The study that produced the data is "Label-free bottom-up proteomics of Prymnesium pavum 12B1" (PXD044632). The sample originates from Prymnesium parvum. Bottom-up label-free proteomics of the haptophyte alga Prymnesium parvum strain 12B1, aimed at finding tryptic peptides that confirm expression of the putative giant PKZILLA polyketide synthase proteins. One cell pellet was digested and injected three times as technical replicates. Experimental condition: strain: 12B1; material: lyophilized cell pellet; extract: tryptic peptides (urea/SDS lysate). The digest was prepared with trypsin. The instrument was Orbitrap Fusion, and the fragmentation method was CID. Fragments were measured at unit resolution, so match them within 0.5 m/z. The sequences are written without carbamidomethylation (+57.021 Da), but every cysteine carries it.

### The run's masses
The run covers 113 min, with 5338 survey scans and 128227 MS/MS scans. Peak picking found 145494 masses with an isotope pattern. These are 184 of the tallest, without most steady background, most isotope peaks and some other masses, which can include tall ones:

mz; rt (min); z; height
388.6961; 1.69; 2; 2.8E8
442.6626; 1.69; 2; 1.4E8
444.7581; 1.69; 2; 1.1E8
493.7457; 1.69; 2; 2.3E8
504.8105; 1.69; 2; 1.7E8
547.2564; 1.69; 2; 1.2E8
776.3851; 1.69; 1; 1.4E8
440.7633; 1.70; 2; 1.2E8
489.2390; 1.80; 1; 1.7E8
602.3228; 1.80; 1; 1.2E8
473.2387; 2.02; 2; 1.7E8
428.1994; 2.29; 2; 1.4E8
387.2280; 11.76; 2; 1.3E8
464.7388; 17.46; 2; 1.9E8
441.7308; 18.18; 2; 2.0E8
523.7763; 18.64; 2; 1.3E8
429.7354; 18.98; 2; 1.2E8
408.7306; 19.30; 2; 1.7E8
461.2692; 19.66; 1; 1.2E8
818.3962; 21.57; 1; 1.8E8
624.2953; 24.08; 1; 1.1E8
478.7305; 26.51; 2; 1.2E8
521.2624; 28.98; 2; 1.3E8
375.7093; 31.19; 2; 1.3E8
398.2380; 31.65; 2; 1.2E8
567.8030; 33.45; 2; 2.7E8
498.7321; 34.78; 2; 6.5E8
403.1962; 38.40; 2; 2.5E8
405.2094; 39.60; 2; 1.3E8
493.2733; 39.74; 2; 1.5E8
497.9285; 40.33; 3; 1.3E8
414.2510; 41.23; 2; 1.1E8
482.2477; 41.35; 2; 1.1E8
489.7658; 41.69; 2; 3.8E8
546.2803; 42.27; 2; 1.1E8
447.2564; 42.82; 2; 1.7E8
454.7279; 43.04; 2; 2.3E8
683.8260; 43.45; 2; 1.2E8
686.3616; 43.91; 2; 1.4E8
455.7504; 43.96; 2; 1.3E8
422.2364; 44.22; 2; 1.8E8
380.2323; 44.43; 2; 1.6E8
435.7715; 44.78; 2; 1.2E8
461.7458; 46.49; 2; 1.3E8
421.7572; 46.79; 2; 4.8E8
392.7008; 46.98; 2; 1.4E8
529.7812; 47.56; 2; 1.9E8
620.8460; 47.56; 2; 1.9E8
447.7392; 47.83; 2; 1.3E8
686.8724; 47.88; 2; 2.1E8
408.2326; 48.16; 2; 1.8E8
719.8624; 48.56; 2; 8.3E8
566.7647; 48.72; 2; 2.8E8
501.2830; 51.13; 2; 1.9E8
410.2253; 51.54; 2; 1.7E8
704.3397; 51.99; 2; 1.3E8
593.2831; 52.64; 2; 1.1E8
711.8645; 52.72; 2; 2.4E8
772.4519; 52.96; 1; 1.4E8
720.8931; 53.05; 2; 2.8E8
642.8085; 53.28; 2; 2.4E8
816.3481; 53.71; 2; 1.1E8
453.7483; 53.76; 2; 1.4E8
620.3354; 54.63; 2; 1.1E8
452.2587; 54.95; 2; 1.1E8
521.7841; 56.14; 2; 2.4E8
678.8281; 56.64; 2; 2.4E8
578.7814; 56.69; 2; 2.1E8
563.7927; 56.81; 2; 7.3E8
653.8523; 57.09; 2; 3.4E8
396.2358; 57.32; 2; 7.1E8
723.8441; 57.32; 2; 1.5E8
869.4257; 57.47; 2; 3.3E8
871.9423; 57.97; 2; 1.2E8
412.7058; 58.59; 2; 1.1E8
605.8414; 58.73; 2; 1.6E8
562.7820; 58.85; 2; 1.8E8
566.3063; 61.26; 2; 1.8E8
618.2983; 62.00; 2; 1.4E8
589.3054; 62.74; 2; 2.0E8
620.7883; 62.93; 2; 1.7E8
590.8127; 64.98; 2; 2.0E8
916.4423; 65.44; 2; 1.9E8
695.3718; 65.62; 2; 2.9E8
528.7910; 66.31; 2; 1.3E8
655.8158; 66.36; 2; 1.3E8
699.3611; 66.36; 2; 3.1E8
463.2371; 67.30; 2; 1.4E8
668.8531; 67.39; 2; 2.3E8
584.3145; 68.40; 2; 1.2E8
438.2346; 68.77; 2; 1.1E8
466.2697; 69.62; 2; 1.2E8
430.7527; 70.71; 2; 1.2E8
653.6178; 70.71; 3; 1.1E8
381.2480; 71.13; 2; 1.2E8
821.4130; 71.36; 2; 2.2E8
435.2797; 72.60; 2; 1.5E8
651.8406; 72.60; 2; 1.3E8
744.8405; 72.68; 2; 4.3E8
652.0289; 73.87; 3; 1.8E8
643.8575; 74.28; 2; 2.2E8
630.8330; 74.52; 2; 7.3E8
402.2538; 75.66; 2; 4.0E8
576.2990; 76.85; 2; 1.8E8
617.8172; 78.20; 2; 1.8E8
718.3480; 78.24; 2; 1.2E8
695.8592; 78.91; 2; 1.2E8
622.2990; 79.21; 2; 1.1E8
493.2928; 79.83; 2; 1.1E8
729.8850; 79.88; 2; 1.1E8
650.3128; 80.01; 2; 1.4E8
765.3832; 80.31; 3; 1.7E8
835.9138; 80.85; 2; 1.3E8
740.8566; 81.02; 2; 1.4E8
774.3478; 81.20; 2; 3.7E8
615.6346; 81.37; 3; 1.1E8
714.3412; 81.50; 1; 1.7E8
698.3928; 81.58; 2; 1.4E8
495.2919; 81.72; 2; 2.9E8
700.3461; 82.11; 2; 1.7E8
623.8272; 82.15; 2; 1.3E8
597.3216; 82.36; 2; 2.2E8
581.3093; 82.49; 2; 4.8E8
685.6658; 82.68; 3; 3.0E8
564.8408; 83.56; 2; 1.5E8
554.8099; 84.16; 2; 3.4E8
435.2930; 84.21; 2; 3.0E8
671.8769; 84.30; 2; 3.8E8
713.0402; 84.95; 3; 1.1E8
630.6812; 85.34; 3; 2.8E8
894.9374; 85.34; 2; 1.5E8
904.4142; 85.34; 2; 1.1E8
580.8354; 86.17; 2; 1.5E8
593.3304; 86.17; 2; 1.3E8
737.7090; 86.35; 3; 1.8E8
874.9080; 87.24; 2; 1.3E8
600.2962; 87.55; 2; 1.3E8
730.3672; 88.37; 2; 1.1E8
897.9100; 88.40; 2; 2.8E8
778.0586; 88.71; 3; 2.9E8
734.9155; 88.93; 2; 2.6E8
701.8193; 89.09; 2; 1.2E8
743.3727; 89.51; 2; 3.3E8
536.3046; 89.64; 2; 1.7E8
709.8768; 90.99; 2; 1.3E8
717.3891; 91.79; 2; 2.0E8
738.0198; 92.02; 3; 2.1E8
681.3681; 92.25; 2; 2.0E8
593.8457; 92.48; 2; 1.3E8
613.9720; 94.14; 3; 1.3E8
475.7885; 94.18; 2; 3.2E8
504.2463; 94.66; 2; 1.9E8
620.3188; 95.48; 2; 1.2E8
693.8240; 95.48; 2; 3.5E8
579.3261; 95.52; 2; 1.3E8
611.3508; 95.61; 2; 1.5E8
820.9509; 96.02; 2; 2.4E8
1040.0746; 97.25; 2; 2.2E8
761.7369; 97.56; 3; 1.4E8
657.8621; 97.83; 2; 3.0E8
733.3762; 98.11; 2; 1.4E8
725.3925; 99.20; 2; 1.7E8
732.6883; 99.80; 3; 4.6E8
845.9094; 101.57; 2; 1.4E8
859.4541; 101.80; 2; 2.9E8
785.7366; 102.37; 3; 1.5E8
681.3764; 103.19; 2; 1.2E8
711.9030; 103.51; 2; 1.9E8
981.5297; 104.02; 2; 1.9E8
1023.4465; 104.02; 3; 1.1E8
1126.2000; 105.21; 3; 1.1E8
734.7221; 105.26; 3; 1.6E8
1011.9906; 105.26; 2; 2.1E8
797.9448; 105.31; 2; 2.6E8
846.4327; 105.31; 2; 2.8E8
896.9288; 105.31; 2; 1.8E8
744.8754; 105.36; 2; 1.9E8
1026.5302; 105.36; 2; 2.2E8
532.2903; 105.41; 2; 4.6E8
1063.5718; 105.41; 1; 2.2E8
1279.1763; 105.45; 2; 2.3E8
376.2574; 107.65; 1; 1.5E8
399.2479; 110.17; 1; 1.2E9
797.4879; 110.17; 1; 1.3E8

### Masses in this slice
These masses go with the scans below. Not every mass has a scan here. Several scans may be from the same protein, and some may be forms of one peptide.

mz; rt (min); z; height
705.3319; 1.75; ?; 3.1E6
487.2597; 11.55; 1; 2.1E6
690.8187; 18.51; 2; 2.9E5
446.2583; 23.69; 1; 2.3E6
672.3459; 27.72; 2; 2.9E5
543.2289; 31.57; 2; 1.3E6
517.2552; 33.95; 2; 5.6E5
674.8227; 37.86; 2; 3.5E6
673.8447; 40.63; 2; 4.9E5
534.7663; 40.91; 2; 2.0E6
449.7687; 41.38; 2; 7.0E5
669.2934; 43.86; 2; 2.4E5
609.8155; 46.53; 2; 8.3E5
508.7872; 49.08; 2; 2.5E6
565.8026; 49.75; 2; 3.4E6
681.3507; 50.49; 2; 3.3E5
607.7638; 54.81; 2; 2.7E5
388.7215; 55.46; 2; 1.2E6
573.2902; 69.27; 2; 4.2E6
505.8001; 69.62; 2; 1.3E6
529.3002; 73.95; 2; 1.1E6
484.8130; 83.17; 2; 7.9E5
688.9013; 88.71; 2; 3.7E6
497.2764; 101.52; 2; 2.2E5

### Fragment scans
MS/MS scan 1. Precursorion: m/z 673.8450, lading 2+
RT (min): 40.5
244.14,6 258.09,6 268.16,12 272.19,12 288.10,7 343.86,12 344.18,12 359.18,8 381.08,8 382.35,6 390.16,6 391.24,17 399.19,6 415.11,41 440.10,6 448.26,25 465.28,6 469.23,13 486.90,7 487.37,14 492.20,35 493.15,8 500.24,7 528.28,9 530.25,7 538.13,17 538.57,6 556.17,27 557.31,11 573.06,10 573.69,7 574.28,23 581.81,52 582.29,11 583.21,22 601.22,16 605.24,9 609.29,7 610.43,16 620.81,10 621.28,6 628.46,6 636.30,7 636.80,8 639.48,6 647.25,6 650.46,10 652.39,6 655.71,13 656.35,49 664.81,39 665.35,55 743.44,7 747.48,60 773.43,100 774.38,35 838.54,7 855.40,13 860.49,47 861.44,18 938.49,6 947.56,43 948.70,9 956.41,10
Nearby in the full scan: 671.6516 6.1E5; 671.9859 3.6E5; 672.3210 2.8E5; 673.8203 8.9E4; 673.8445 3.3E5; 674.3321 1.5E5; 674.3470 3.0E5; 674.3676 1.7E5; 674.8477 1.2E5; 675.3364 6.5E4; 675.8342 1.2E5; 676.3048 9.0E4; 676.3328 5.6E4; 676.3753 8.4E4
Annotated peaks:
* 391.24 = y3+
* 492.20 = y4+
* 605.24 = y5+
* 773.43 = y7+
* 860.49 = y8+
* 947.56 = y9+
* 581.81 = y11++
* 272.19 = b3+
* 487.37 = b5+
* 574.28 = b6+
* 855.40 = b9+
* 956.41 = b10+
* 382.35 = b4-H2O+
* 469.23 = b5-H2O+
* 838.54 = b9-NH3+
* 938.49 = b10-H2O+
* 244.14 = a3+
* 664.81 = parent-H2O++
* 493.15 = y4+ M+1
* 774.38 = y7+ M+1
* 861.44 = y8+ M+1
* 948.70 = y9+ M+1
Top hit: ALSQSSPALTSER
Confidence: almost certain

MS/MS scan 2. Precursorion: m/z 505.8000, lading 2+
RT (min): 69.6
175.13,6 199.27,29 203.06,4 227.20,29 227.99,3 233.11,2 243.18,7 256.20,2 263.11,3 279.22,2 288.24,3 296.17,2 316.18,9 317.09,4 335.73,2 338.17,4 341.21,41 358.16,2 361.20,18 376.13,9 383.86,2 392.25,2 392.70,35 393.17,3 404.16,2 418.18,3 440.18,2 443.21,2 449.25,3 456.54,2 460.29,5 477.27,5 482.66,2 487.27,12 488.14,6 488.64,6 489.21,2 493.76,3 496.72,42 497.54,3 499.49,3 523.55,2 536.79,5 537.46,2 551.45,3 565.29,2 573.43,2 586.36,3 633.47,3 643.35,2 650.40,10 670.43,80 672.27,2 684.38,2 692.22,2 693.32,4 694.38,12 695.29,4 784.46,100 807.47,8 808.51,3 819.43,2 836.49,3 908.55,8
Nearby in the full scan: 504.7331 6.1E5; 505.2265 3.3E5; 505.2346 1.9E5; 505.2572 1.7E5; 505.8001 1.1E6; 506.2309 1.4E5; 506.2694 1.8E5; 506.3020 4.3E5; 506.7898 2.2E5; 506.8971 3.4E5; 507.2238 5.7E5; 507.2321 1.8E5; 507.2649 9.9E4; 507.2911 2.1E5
Annotated peaks:
* 175.13 = y1+
* 361.20 = y3+
* 460.29 = y4+
* 573.43 = y5+
* 670.43 = y6+
* 784.46 = y7+
* 392.70 = y7++
* 449.25 = y8++
* 227.20 = b2+
* 341.21 = b3+
* 551.45 = b5+
* 650.40 = b6+
* 836.49 = b8+
* 443.21 = y4-NH3+
* 633.47 = b6-NH3+
* 199.27 = a2+
* 496.72 = parent-H2O++
Top hit: LLNPLVGER
Confidence: almost certain

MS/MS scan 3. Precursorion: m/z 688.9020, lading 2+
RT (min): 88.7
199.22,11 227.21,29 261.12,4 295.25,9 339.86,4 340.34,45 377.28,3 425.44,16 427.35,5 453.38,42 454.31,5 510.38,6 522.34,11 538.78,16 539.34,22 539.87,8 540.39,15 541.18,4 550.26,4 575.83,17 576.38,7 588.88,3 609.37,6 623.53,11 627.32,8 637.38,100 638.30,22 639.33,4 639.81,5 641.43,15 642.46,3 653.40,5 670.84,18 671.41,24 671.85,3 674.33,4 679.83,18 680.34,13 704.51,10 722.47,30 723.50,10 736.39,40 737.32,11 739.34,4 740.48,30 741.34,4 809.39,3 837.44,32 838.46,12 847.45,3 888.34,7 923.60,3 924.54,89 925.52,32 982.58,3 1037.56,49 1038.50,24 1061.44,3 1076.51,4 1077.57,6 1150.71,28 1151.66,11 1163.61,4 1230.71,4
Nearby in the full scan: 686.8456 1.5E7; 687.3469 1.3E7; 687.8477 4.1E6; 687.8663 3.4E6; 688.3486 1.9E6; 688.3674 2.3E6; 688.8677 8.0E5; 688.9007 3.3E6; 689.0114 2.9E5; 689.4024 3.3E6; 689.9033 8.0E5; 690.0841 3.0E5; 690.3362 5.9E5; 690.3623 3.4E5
Annotated peaks:
* 377.28 = y3+
* 637.38 = y5+
* 736.39 = y6+
* 837.44 = y7+
* 924.54 = y8+
* 1037.56 = y9+
* 1150.71 = y10+
* 575.83 = y10++
* 227.21 = b2+
* 340.34 = b3+
* 453.38 = b4+
* 641.43 = b6+
* 740.48 = b7+
* 1230.71 = b11+
* 522.34 = b5-H2O+
* 722.47 = b7-H2O+
* 982.58 = b9-H2O+
* 199.22 = a2+
* 425.44 = a4+
* 540.39 = b5+ or y4+
* 623.53 = y11-H2O++ or b6-H2O+
* 679.83 = parent-H2O++
* 454.31 = b4+ M+1
* 638.30 = y5+ M+1
* 642.46 = b6+ M+1
* 723.50 = b7-H2O+ M+1
* 737.32 = y6+ M+1
* 741.34 = b7+ M+1
* 838.46 = y7+ M+1
* 925.52 = y8+ M+1
* 1038.50 = y9+ M+1
* 1151.66 = y10+ M+1
Top hit: LLIISTVPYTEK
Confidence: almost certain

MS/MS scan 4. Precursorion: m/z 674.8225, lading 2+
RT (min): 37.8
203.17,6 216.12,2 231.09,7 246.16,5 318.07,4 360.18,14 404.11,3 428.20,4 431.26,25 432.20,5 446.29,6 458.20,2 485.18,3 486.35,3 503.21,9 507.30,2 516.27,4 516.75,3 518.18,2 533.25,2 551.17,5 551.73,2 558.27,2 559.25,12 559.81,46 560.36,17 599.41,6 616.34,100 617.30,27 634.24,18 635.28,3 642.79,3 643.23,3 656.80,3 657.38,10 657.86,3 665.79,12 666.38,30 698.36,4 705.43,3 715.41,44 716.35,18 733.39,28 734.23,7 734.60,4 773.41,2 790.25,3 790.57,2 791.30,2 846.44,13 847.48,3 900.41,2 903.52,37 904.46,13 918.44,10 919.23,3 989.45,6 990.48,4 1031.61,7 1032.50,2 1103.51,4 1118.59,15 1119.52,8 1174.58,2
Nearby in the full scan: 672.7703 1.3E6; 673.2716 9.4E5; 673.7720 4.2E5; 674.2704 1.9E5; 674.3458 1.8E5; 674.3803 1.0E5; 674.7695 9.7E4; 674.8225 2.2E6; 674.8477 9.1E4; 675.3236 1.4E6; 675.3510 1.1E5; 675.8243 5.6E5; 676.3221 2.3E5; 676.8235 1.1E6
Annotated peaks:
* 246.16 = y2+
* 360.18 = y3+
* 431.26 = y4+
* 559.25 = y5+
* 616.34 = y6+
* 715.41 = y7+
* 846.44 = y8+
* 903.52 = y9+
* 1031.61 = y10+
* 516.27 = y10++
* 1118.59 = y11+
* 559.81 = y11++
* 231.09 = b2+
* 318.07 = b3+
* 446.29 = b4+
* 503.21 = b5+
* 634.24 = b6+
* 733.39 = b7+
* 790.25 = b8+
* 918.44 = b9+
* 989.45 = b10+
* 1103.51 = b11+
* 1174.58 = b12+
* 698.36 = y7-NH3+
* 428.20 = b4-H2O+
* 485.18 = b5-H2O+
* 773.41 = b8-NH3+
* 900.41 = b9-H2O+
* 203.17 = a2+
* 665.79 = parent-H2O++
* 432.20 = y4+ M+1
* 635.28 = b6+ M+1
* 734.23 = b7+ M+1
* 847.48 = y8+ M+1
* 904.46 = y9+ M+1
* 990.48 = b10+ M+1
* 1032.50 = y10+ M+1
* 1119.52 = y11+ M+1
Top hit: MVSQGMVGQANAR
Confidence: almost certain

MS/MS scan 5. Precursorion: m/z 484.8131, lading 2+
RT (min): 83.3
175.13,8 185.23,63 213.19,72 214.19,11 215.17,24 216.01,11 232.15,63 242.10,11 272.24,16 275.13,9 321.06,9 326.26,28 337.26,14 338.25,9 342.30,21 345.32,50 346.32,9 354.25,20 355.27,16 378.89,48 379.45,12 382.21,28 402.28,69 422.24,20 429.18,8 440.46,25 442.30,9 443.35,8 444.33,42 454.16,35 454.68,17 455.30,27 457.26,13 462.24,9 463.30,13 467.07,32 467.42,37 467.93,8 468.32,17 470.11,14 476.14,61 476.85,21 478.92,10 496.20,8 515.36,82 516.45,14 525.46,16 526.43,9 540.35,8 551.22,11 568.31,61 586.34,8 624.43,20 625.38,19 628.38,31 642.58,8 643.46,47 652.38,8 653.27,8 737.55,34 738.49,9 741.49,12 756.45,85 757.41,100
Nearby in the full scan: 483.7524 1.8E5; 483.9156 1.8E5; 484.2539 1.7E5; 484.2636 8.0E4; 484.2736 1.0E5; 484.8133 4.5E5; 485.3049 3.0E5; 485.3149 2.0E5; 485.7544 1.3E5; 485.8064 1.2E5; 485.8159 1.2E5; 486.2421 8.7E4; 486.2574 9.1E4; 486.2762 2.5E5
Annotated peaks:
* 175.13 = y1+
* 232.15 = y2+
* 345.32 = y3+
* 444.33 = y4+
* 515.36 = y5+
* 643.46 = y6+
* 756.45 = y7+
* 378.89 = y7++
* 213.19 = b2+
* 326.26 = b3+
* 525.46 = b5+
* 624.43 = b6+
* 737.55 = b7+
* 215.17 = y2-NH3+
* 185.23 = a2+
* 476.14 = parent-H2O++
* 516.45 = y5+ M+1
* 738.49 = b7+ M+1
Top hit: VLLQAVLGR
Confidence: almost certain

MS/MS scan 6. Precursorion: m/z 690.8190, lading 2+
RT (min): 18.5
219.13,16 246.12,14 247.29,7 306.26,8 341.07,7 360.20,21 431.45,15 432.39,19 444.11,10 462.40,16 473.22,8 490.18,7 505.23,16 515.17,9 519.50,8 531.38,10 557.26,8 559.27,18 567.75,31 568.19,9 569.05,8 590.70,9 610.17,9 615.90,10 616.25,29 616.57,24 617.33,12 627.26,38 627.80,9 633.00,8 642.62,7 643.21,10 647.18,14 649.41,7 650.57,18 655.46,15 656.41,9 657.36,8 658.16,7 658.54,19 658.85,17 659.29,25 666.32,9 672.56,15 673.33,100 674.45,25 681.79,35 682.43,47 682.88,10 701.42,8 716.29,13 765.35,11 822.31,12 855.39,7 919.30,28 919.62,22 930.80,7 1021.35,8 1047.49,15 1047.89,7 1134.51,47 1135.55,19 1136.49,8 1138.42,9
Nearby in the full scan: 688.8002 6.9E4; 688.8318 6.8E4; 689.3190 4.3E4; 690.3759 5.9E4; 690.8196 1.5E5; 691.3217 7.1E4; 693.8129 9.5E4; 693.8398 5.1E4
Against scan 4, the neutral mass is about 31.99 Da heavier. Recurring here: scan 4's y2+, y3+, y5+ and y6+. Shifted by that mass: scan 4's b6+ to 666.32, b7+ to 765.35, b8+ to 822.31, b10+ to 1021.35.
Annotated peaks:
* 246.12 = y2+
* 360.20 = y3+
* 559.27 = y5+
* 616.25 = y6+
* 919.30 = y9+
* 1047.49 = y10+
* 1134.51 = y11+
* 567.75 = y11++
* 462.40 = b4+
* 666.32 = b6+
* 765.35 = b7+
* 822.31 = b8+
* 1021.35 = b10+
* 444.11 = b4-H2O+
* 649.41 = b6-NH3+
* 219.13 = a2+
* 306.26 = a3+
* 681.79 = parent-H2O++
Top hit: M(ox)VSQGM(ox)VGQANAR
Confidence: almost certain

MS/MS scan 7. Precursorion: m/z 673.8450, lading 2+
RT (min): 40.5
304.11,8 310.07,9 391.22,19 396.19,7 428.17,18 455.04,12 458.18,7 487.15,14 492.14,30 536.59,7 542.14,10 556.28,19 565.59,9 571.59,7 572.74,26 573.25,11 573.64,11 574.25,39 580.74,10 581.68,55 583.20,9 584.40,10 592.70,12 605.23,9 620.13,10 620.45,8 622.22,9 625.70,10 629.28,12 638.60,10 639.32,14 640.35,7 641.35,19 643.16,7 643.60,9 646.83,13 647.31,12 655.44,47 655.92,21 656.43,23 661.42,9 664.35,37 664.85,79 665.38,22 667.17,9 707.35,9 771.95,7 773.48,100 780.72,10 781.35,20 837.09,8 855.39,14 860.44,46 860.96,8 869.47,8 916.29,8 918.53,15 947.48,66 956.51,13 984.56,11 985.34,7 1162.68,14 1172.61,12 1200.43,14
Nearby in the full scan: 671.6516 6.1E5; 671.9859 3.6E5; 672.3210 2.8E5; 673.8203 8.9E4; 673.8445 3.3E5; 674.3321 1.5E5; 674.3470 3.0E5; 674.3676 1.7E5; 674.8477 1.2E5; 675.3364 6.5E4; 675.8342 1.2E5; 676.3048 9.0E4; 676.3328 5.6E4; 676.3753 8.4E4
The same precursor as scan 1 and at about the same time. Recurring here: scan 1's b10+, y3+, y4+, y5+, y7+, y8+, y9+ and y11++.
Annotated peaks:
* 304.11 = y2+
* 391.22 = y3+
* 492.14 = y4+
* 605.23 = y5+
* 773.48 = y7+
* 860.44 = y8+
* 947.48 = y9+
* 1162.68 = y11+
* 581.68 = y11++
* 638.60 = y12++
* 487.15 = b5+
* 574.25 = b6+
* 855.39 = b9+
* 956.51 = b10+
* 1172.61 = b12+
* 556.28 = b6-H2O+
* 664.85 = parent-H2O++
Top hit: ALSQSSPALTSER
Confidence: almost certain

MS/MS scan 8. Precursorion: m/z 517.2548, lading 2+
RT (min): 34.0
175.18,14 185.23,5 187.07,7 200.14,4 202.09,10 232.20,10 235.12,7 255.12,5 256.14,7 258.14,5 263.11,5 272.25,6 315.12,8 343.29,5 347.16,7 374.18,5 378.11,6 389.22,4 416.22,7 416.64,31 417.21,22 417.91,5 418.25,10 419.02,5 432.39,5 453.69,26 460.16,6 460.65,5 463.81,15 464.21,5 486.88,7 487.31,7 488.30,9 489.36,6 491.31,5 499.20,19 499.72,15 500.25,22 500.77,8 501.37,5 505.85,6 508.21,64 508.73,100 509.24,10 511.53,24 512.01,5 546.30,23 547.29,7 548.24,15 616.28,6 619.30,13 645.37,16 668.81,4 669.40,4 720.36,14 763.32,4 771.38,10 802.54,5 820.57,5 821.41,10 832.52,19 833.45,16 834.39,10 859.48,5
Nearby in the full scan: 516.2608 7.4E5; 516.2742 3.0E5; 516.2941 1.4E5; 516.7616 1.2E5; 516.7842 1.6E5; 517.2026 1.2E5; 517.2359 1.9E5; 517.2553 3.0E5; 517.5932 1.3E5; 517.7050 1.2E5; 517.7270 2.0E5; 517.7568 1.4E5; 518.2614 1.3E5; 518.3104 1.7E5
Annotated peaks:
* 175.18 = y1+
* 232.20 = y2+
* 347.16 = y3+
* 418.25 = y4+
* 546.30 = y5+
* 645.37 = y6+
* 258.14 = b3+
* 389.22 = b4+
* 488.30 = b5+
* 616.28 = b6+
* 802.54 = b8+
* 859.48 = b9+
* 669.40 = b7-H2O+
* 508.21 = parent-H2O++
* 547.29 = y5+ M+1
Top hit: LGSMVQADGR
Confidence: almost certain

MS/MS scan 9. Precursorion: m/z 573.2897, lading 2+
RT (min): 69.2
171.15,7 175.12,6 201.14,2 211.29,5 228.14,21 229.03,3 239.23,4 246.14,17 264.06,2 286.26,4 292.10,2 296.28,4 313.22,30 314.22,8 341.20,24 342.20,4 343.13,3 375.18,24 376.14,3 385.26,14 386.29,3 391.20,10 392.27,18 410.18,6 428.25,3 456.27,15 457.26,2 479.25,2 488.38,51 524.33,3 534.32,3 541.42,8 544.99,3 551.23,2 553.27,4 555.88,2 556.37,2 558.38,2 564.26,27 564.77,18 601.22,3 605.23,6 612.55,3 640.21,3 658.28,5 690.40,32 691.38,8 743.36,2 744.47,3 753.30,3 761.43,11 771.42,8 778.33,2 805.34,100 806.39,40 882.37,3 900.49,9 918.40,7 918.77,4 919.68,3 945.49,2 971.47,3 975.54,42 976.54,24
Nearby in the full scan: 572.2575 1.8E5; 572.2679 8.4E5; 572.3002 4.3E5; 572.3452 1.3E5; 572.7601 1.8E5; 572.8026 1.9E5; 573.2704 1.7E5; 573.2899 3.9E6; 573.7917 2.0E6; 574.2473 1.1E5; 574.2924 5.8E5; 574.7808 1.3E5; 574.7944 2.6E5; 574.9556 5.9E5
Annotated peaks:
* 175.12 = y1+
* 246.14 = y2+
* 375.18 = y3+
* 690.40 = y6+
* 805.34 = y7+
* 918.40 = y8+
* 975.54 = y9+
* 171.15 = b2+
* 228.14 = b3+
* 341.20 = b4+
* 456.27 = b5+
* 658.28 = b7+
* 771.42 = b8+
* 900.49 = b9+
* 971.47 = b10+
* 558.38 = y5-NH3+
* 553.27 = b6-H2O+
* 882.37 = b9-H2O+
* 313.22 = a4+
* 428.25 = a5+
* 488.38 = y4+ or y9++
* 564.26 = parent-H2O++
* 376.14 = y3+ M+1
* 457.26 = b5+ M+1
* 691.38 = y6+ M+1
* 806.39 = y7+ M+1
* 976.54 = y9+ M+1
Top hit: GLGLDDSLEAR
Confidence: almost certain

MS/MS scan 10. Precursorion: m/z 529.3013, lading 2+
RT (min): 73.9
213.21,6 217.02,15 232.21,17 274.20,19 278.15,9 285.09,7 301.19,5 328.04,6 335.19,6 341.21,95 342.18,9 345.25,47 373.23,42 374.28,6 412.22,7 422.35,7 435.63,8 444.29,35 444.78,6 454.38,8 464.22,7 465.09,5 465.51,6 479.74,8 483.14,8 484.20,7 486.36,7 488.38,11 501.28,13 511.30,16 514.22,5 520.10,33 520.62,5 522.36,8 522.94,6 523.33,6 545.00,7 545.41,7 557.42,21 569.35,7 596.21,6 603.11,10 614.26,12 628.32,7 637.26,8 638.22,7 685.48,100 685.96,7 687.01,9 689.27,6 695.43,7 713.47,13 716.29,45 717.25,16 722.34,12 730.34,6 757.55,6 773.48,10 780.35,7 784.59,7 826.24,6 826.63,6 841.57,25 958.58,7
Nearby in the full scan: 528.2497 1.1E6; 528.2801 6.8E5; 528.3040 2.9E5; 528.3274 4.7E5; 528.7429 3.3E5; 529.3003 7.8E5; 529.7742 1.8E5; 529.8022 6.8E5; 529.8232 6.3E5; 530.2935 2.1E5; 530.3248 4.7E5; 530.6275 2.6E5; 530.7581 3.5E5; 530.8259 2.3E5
Annotated peaks:
* 232.21 = y2+
* 345.25 = y3+
* 444.29 = y4+
* 557.42 = y5+
* 685.48 = y7+
* 784.59 = y8+
* 841.57 = y9+
* 217.02 = b2+
* 274.20 = b3+
* 373.23 = b4+
* 501.28 = b6+
* 614.26 = b7+
* 713.47 = b8+
* 826.63 = b9+
* 412.22 = b5-H2O+
* 695.43 = b8-H2O+
* 520.10 = parent-H2O++
* 374.28 = b4+ M+1
Top hit: SEGVGALVLGR
Confidence: almost certain

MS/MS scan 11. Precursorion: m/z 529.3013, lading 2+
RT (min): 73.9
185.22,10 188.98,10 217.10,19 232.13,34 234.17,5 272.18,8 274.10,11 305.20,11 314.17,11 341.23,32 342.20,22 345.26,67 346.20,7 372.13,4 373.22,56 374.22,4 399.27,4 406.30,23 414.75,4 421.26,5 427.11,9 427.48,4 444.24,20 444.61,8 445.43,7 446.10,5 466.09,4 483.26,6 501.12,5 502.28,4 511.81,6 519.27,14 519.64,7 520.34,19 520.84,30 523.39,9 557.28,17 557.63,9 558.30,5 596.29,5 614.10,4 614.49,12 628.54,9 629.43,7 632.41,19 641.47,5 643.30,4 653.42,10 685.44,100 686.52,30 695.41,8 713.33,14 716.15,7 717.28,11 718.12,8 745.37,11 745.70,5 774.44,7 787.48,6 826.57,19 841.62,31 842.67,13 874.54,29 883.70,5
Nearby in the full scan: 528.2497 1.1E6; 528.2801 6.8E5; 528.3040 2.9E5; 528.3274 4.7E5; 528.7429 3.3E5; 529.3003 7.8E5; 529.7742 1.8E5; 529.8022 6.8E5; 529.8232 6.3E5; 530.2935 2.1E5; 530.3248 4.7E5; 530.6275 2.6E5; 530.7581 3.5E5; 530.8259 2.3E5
The same precursor as scan 10 and at about the same time. The peaks in common include scan 10's b8+, b9+, y2+, y3+, y4+, y5+, y7+ and y9+.
Annotated peaks:
* 232.13 = y2+
* 345.26 = y3+
* 444.24 = y4+
* 557.28 = y5+
* 628.54 = y6+
* 685.44 = y7+
* 841.62 = y9+
* 421.26 = y9++
* 217.10 = b2+
* 274.10 = b3+
* 373.22 = b4+
* 501.12 = b6+
* 614.49 = b7+
* 713.33 = b8+
* 826.57 = b9+
* 483.26 = b6-H2O+
* 596.29 = b7-H2O+
* 695.41 = b8-H2O+
* 188.98 = a2+
* 520.34 = parent-H2O++
* 374.22 = b4+ M+1
* 686.52 = y7+ M+1
* 842.67 = y9+ M+1
Top hit: SEGVGALVLGR
Confidence: almost certain

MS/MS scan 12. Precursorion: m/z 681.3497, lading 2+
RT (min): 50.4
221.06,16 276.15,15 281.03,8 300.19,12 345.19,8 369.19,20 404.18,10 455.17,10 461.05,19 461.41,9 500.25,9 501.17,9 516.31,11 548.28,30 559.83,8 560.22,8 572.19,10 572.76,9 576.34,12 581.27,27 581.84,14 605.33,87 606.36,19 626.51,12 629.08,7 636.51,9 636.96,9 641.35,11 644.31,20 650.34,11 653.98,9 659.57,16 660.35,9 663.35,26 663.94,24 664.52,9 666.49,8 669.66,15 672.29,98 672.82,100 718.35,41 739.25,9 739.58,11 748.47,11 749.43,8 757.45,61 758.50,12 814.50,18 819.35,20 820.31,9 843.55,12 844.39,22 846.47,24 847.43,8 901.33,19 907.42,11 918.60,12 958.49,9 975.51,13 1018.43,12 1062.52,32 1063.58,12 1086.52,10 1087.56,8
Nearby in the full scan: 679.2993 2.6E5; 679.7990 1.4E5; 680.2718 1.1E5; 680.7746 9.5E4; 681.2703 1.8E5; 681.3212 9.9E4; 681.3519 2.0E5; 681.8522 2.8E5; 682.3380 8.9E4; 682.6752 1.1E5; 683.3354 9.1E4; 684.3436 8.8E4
Annotated peaks:
* 276.15 = y2+
* 404.18 = y3+
* 548.28 = y5+
* 605.33 = y6+
* 718.35 = y7+
* 846.47 = y8+
* 975.51 = y9+
* 1062.52 = y10+
* 581.27 = y11++
* 300.19 = b3+
* 516.31 = b5+
* 644.31 = b6+
* 757.45 = b7+
* 814.50 = b8+
* 958.49 = b10+
* 1086.52 = b11+
* 629.08 = y12-H2O++
* 369.19 = b4-H2O+
* 672.82 = parent-H2O++
* 606.36 = y6+ M+1
* 758.50 = b7+ M+1
* 847.43 = y8+ M+1
* 1063.58 = y10+ M+1
* 1087.56 = b11+ M+1
Top hit: SIVSEQLGSGQTR
Confidence: almost certain

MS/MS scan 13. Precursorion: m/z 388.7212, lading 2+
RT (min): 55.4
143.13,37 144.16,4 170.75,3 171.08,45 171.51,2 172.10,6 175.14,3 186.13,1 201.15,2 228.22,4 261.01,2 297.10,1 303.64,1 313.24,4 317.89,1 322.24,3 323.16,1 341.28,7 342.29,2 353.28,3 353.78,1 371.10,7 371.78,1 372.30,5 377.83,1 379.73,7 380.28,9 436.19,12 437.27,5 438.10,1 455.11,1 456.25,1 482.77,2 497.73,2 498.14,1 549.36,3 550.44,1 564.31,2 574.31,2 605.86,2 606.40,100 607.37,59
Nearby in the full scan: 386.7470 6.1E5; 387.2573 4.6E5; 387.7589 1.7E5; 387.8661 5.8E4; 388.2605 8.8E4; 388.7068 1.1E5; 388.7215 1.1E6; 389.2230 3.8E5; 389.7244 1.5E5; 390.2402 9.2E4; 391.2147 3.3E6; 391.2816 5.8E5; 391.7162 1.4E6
Annotated peaks:
* 175.14 = y1+
* 322.24 = y2+
* 436.19 = y3+
* 549.36 = y4+
* 606.40 = y5+
* 353.28 = y6++
* 171.08 = b2+
* 228.22 = b3+
* 341.28 = b4+
* 143.13 = a2+
* 313.24 = a4+
* 379.73 = parent-H2O++
* 550.44 = y4+ M+1
Top hit: AVGLNFR
Confidence: almost certain

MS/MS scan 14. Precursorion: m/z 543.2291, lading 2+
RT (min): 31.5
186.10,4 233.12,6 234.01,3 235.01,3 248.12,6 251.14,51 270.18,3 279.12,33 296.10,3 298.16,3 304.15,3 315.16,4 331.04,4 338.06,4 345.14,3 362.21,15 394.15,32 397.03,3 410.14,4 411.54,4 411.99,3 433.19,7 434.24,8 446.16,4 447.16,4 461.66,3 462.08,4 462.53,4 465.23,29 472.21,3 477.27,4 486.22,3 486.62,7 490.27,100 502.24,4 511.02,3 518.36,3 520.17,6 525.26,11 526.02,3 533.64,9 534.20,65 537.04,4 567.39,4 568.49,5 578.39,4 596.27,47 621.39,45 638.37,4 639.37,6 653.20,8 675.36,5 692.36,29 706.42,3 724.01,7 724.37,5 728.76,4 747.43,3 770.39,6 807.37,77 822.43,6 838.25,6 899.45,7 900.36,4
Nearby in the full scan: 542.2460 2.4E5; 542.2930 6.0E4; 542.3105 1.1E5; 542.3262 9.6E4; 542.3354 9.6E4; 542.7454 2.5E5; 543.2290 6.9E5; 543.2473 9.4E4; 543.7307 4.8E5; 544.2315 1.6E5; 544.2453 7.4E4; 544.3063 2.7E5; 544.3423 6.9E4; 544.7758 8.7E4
Annotated peaks:
* 248.12 = y2+
* 362.21 = y3+
* 433.19 = y4+
* 490.27 = y5+
* 621.39 = y6+
* 692.36 = y7+
* 807.37 = y8+
* 279.12 = b2+
* 394.15 = b3+
* 465.23 = b4+
* 596.27 = b5+
* 653.20 = b6+
* 724.37 = b7+
* 838.25 = b8+
* 345.14 = y3-NH3+
* 472.21 = y5-H2O+
* 675.36 = y7-NH3+
* 251.14 = a2+
* 534.20 = parent-H2O++
Top hit: DYDAMGANTK
Confidence: almost certain

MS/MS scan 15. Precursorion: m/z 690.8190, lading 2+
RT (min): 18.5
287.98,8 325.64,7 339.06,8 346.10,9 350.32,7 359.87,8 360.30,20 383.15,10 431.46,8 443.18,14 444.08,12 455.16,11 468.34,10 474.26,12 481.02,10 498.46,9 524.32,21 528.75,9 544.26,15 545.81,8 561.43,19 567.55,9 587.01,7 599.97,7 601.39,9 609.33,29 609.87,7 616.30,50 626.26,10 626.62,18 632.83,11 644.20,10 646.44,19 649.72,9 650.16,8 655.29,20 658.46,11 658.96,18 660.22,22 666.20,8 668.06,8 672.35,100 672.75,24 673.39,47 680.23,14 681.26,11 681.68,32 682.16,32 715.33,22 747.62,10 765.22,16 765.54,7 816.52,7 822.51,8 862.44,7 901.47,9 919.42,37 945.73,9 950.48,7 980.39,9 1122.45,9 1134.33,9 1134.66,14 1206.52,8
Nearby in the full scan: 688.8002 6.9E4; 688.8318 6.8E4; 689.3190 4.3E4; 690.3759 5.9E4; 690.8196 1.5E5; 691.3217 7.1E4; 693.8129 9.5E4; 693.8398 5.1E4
The same precursor as scan 6 and at about the same time. Recurring here: scan 6's b6+, b7+, b8+, y3+, y6+, y9+ and y11+.
Annotated peaks:
* 360.30 = y3+
* 616.30 = y6+
* 715.33 = y7+
* 862.44 = y8+
* 919.42 = y9+
* 524.32 = y10++
* 1134.66 = y11+
* 666.20 = b6+
* 765.22 = b7+
* 822.51 = b8+
* 950.48 = b9+
* 1206.52 = b12+
* 681.68 = parent-H2O++
Top hit: M(ox)VSQGM(ox)VGQANAR
Confidence: almost certain

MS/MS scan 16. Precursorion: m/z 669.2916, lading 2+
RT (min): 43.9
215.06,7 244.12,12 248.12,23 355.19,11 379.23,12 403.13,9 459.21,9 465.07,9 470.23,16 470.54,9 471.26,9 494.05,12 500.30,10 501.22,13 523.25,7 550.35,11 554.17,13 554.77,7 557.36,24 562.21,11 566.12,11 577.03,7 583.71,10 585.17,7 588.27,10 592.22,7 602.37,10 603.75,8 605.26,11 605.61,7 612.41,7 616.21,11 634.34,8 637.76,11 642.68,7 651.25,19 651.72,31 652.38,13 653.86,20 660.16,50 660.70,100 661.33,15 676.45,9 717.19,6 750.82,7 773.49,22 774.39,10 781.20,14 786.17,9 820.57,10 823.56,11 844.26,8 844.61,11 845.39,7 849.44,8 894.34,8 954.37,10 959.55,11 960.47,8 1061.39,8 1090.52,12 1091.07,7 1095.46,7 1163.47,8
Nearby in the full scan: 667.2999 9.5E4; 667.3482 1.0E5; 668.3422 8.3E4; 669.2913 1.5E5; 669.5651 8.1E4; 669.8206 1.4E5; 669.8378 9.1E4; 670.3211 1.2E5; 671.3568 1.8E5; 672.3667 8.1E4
Annotated peaks:
* 470.23 = y4+
* 557.36 = y5+
* 773.49 = y7+
* 844.61 = y8+
* 959.55 = y9+
* 1090.52 = y10+
* 248.12 = b2+
* 379.23 = b3+
* 494.05 = b4+
* 781.20 = b7+
* 1163.47 = b11+
* 355.19 = y3-H2O+
* 660.70 = parent-H2O++
* 774.39 = y7+ M+1
* 960.47 = y9+ M+1
Top hit: SCMDATDSPVVR
Confidence: almost certain

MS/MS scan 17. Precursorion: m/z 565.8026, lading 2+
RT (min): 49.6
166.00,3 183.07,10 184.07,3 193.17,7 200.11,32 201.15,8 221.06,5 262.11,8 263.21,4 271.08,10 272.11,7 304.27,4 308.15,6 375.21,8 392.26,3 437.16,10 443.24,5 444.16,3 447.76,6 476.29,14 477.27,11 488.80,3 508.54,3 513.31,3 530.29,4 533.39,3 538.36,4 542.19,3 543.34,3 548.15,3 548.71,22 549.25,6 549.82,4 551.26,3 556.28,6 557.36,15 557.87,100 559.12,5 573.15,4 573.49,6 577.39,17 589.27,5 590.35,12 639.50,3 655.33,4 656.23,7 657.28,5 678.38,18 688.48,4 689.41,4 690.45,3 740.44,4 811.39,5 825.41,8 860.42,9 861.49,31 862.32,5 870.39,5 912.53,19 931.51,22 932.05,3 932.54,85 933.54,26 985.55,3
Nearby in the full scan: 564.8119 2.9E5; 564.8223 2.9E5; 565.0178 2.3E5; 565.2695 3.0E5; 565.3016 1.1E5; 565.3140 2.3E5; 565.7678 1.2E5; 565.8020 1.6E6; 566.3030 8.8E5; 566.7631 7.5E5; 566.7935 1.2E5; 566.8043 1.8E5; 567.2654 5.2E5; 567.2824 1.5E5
Annotated peaks:
* 262.11 = y2+
* 375.21 = y3+
* 476.29 = y4+
* 589.27 = y5+
* 688.48 = y6+
* 860.42 = y8+
* 931.51 = y9+
* 530.29 = y10++
* 200.11 = b2+
* 271.08 = b3+
* 443.24 = b5+
* 542.19 = b6+
* 655.33 = b7+
* 183.07 = b2-NH3+
Top hit: AQAGDVITIDK
Confidence: almost certain

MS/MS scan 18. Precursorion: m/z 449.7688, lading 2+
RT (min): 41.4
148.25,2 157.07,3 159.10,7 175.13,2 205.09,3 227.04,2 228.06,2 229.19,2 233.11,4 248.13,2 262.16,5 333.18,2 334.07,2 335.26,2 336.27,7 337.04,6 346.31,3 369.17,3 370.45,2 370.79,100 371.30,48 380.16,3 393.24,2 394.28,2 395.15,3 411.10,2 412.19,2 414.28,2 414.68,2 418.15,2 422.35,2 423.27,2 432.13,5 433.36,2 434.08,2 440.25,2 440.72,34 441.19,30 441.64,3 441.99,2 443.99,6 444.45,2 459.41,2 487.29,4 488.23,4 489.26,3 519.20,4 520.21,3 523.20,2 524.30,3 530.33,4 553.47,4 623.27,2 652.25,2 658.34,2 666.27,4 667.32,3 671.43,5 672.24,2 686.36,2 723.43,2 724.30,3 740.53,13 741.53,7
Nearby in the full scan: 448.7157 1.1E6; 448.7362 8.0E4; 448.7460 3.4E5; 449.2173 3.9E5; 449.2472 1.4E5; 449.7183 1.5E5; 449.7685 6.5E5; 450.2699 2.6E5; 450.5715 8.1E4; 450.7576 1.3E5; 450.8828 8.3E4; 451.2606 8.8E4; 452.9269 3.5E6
Annotated peaks:
* 346.31 = y4+
* 459.41 = y5+
* 530.33 = y6+
* 740.53 = y8+
* 370.79 = y8++
* 159.10 = b2+
* 369.17 = b4+
* 553.47 = b6+
* 440.72 = parent-H2O++
* 741.53 = y8+ M+1
Top hit: ASPIALGAAK
Confidence: almost certain

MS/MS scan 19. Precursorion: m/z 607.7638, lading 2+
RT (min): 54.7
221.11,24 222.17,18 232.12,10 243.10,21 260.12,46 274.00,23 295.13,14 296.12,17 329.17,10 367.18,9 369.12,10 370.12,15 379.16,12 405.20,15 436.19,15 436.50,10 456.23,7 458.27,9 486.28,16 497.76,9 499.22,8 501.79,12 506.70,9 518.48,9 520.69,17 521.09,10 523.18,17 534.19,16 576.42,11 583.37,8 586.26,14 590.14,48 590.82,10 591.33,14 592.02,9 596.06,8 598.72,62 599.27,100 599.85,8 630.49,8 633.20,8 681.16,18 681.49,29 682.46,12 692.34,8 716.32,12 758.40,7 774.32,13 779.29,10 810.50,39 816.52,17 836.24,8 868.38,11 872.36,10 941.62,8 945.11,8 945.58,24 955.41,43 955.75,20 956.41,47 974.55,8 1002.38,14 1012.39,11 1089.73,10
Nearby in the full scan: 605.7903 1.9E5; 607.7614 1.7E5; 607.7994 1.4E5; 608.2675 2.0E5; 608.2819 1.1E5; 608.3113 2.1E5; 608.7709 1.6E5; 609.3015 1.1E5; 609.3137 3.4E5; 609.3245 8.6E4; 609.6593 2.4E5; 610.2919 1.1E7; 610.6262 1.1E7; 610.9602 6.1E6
Annotated peaks:
* 232.12 = y2+
* 379.16 = y3+
* 436.19 = y4+
* 523.18 = y5+
* 681.49 = y7+
* 810.50 = y8+
* 941.62 = y9+
* 1012.39 = y10+
* 506.70 = y10++
* 274.00 = b3+
* 405.20 = b4+
* 534.19 = b5+
* 692.34 = b7+
* 779.29 = b8+
* 836.24 = b9+
* 598.72 = parent-H2O++
* 682.46 = y7+ M+1
Top hit: MAAMEASSGFGR
Confidence: almost certain

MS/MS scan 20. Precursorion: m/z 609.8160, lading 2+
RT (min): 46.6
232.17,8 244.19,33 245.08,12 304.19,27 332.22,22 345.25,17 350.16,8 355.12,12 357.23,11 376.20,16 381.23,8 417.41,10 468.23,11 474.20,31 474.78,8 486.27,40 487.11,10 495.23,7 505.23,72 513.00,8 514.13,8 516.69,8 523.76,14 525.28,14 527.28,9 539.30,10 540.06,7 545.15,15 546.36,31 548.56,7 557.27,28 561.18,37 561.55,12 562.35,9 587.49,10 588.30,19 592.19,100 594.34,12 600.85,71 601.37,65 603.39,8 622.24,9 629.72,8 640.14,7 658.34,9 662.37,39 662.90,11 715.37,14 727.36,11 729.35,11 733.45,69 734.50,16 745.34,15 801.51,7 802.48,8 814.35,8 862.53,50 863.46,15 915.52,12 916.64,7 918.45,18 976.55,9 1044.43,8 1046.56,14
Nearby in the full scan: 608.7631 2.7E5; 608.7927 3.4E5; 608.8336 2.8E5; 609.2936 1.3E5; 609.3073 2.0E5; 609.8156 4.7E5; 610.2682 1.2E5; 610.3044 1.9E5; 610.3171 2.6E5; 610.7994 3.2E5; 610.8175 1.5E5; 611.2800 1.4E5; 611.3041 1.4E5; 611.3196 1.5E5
Annotated peaks:
* 304.19 = y2+
* 474.20 = y4+
* 561.18 = y5+
* 662.37 = y6+
* 733.45 = y7+
* 862.53 = y8+
* 1046.56 = y10+
* 523.76 = y10++
* 244.19 = b3+
* 357.23 = b4+
* 486.27 = b5+
* 557.27 = b6+
* 658.34 = b7+
* 745.34 = b8+
* 802.48 = b9+
* 915.52 = b10+
* 1044.43 = b11+
* 715.37 = y7-H2O+
* 468.23 = b5-H2O+
* 539.30 = b6-H2O+
* 727.36 = b8-H2O+
* 600.85 = parent-H2O++
* 487.11 = b5+ M+1
* 734.50 = y7+ M+1
* 863.46 = y8+ M+1
* 916.64 = b10+ M+1
Top hit: TAALEATSGIER
Confidence: almost certain

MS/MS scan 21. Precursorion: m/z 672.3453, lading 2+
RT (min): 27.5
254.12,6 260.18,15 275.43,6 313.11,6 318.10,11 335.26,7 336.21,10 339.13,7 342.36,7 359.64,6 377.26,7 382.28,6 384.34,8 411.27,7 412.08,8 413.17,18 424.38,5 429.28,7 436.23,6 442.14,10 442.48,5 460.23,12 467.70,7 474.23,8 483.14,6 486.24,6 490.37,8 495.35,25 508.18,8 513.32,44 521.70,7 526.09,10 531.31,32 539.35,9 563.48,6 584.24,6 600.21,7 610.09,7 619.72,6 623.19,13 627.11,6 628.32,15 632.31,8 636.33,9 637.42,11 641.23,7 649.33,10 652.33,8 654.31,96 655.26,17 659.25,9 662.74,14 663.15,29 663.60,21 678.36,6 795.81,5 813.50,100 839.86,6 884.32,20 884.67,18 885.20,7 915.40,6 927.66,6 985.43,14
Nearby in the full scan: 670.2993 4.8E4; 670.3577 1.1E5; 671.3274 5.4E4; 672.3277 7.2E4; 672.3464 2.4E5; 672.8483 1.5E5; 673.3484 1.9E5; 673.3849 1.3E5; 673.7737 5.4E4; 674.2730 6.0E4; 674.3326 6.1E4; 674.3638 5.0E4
Annotated peaks:
* 474.23 = y4+
* 813.50 = y8+
* 884.32 = y9+
* 985.43 = y10+
* 460.23 = b5+
* 531.31 = b6+
* 628.32 = b7+
* 442.14 = b5-H2O+
* 513.32 = b6-H2O+
* 663.15 = parent-H2O++
Top hit: SASLTAPNGAAQQK
Confidence: highly likely

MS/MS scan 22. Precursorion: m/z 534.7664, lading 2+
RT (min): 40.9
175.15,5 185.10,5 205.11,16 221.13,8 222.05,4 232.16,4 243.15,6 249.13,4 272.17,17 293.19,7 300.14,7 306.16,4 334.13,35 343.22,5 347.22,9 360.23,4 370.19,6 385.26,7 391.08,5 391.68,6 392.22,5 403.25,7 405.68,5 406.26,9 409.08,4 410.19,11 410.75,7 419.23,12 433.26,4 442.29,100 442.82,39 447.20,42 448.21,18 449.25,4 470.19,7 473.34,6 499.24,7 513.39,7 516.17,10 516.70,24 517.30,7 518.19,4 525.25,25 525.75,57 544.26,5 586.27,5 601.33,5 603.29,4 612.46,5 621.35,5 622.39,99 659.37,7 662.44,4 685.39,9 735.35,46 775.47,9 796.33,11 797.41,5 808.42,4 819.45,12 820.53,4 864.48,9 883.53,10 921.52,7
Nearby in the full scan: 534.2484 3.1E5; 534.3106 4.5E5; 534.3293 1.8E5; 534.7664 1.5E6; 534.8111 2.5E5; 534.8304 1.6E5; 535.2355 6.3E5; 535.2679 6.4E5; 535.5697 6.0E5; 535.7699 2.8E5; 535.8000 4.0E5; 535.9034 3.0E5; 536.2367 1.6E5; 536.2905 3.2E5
Annotated peaks:
* 175.15 = y1+
* 347.22 = y3+
* 622.39 = y6+
* 735.35 = y7+
* 864.48 = y8+
* 921.52 = y9+
* 205.11 = b2+
* 334.13 = b3+
* 447.20 = b4+
* 621.35 = b6+
* 516.17 = b5-H2O+
* 603.29 = b6-H2O+
* 306.16 = a3+
* 419.23 = a4+
* 525.75 = parent-H2O++
Top hit: FGELSSTTAR
Confidence: almost certain

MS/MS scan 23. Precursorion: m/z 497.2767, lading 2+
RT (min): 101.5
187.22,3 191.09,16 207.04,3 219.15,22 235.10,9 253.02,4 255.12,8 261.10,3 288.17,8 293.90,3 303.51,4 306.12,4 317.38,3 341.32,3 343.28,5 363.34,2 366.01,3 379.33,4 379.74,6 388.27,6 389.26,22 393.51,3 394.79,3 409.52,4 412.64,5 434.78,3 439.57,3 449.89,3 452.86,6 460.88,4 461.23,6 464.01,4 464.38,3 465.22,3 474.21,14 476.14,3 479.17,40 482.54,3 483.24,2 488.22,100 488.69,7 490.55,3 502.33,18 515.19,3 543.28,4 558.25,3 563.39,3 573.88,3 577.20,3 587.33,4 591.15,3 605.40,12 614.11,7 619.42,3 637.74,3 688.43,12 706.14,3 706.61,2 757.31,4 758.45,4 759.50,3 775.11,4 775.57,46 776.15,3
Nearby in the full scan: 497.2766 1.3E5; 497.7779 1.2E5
Annotated peaks:
* 389.26 = y3+
* 502.33 = y4+
* 688.43 = y5+
* 775.57 = y6+
* 219.15 = b2+
* 306.12 = b3+
* 605.40 = b5+
* 758.45 = y6-NH3+
* 474.21 = b4-H2O+
* 587.33 = b5-H2O+
* 191.09 = a2+
* 288.17 = y2+ or b3-H2O+
* 488.22 = parent-H2O++
Top hit: AFSWLTLR
Confidence: almost certain

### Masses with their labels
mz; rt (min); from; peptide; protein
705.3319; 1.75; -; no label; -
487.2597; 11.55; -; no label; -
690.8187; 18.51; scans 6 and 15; M(ox)VSQGM(ox)VGQANAR; RuvB-like helicase (A0AB34JHG6)
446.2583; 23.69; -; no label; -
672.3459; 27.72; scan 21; SASLTAPNGAAQQK; PKZILLA-1
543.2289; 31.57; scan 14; DYDAMGANTK; RuvB-like helicase (A0AB34JHG6)
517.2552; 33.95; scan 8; LGSMVQADGR; PKZILLA-1
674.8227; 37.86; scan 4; MVSQGMVGQANAR; RuvB-like helicase (A0AB34JHG6)
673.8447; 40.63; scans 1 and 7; ALSQSSPALTSER; PKZILLA-1
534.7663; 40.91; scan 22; FGELSSTTAR; PKZILLA-1
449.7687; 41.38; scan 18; ASPIALGAAK; PKZILLA-1
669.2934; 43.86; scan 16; SCMDATDSPVVR; PKZILLA-1
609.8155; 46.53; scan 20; TAALEATSGIER; PKZILLA-1
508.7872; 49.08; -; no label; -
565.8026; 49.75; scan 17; AQAGDVITIDK; RuvB-like helicase (A0AB34JHG6)
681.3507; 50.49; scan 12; SIVSEQLGSGQTR; PKZILLA-1
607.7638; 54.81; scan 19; MAAMEASSGFGR; PKZILLA-1
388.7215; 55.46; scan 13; AVGLNFR; PKZILLA-1
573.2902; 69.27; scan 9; GLGLDDSLEAR; RuvB-like helicase (A0AB34JHG6)
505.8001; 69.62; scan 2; LLNPLVGER; PKZILLA-1
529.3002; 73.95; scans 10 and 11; SEGVGALVLGR; PKZILLA-1
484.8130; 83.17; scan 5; VLLQAVLGR; PKZILLA-1
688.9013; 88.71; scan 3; LLIISTVPYTEK; RuvB-like helicase (A0AB34JHG6)
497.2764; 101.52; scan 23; AFSWLTLR; PKZILLA-1

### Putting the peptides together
- Scans 1, 2, 5, 7, 8, 10, 11, 12, 13, 16, 18, 19, 20, 21, 22 and 23: 14 peptides of PKZILLA-1 giant polyketide synthase (PKZILLA-1, A0AB34IYJ6). These scans cover residues 629-640, 1661-1673, 3528-3534, 4001-4012, 5033-5042, 5401-5411, 5491-5500, 5532-5540, 5599-5606, 8955-8978, 12182-12194, 16100-16108 and 16893-16904 of its 45212 residues.
- Scans 3, 4, 6, 9, 14, 15 and 17: 5 peptides of RuvB-like helicase (AB1Y20_021979, A0AB34JHG6). These scans cover residues 93-116, 252-262, 279-288 and 419-430 of its 532 residues.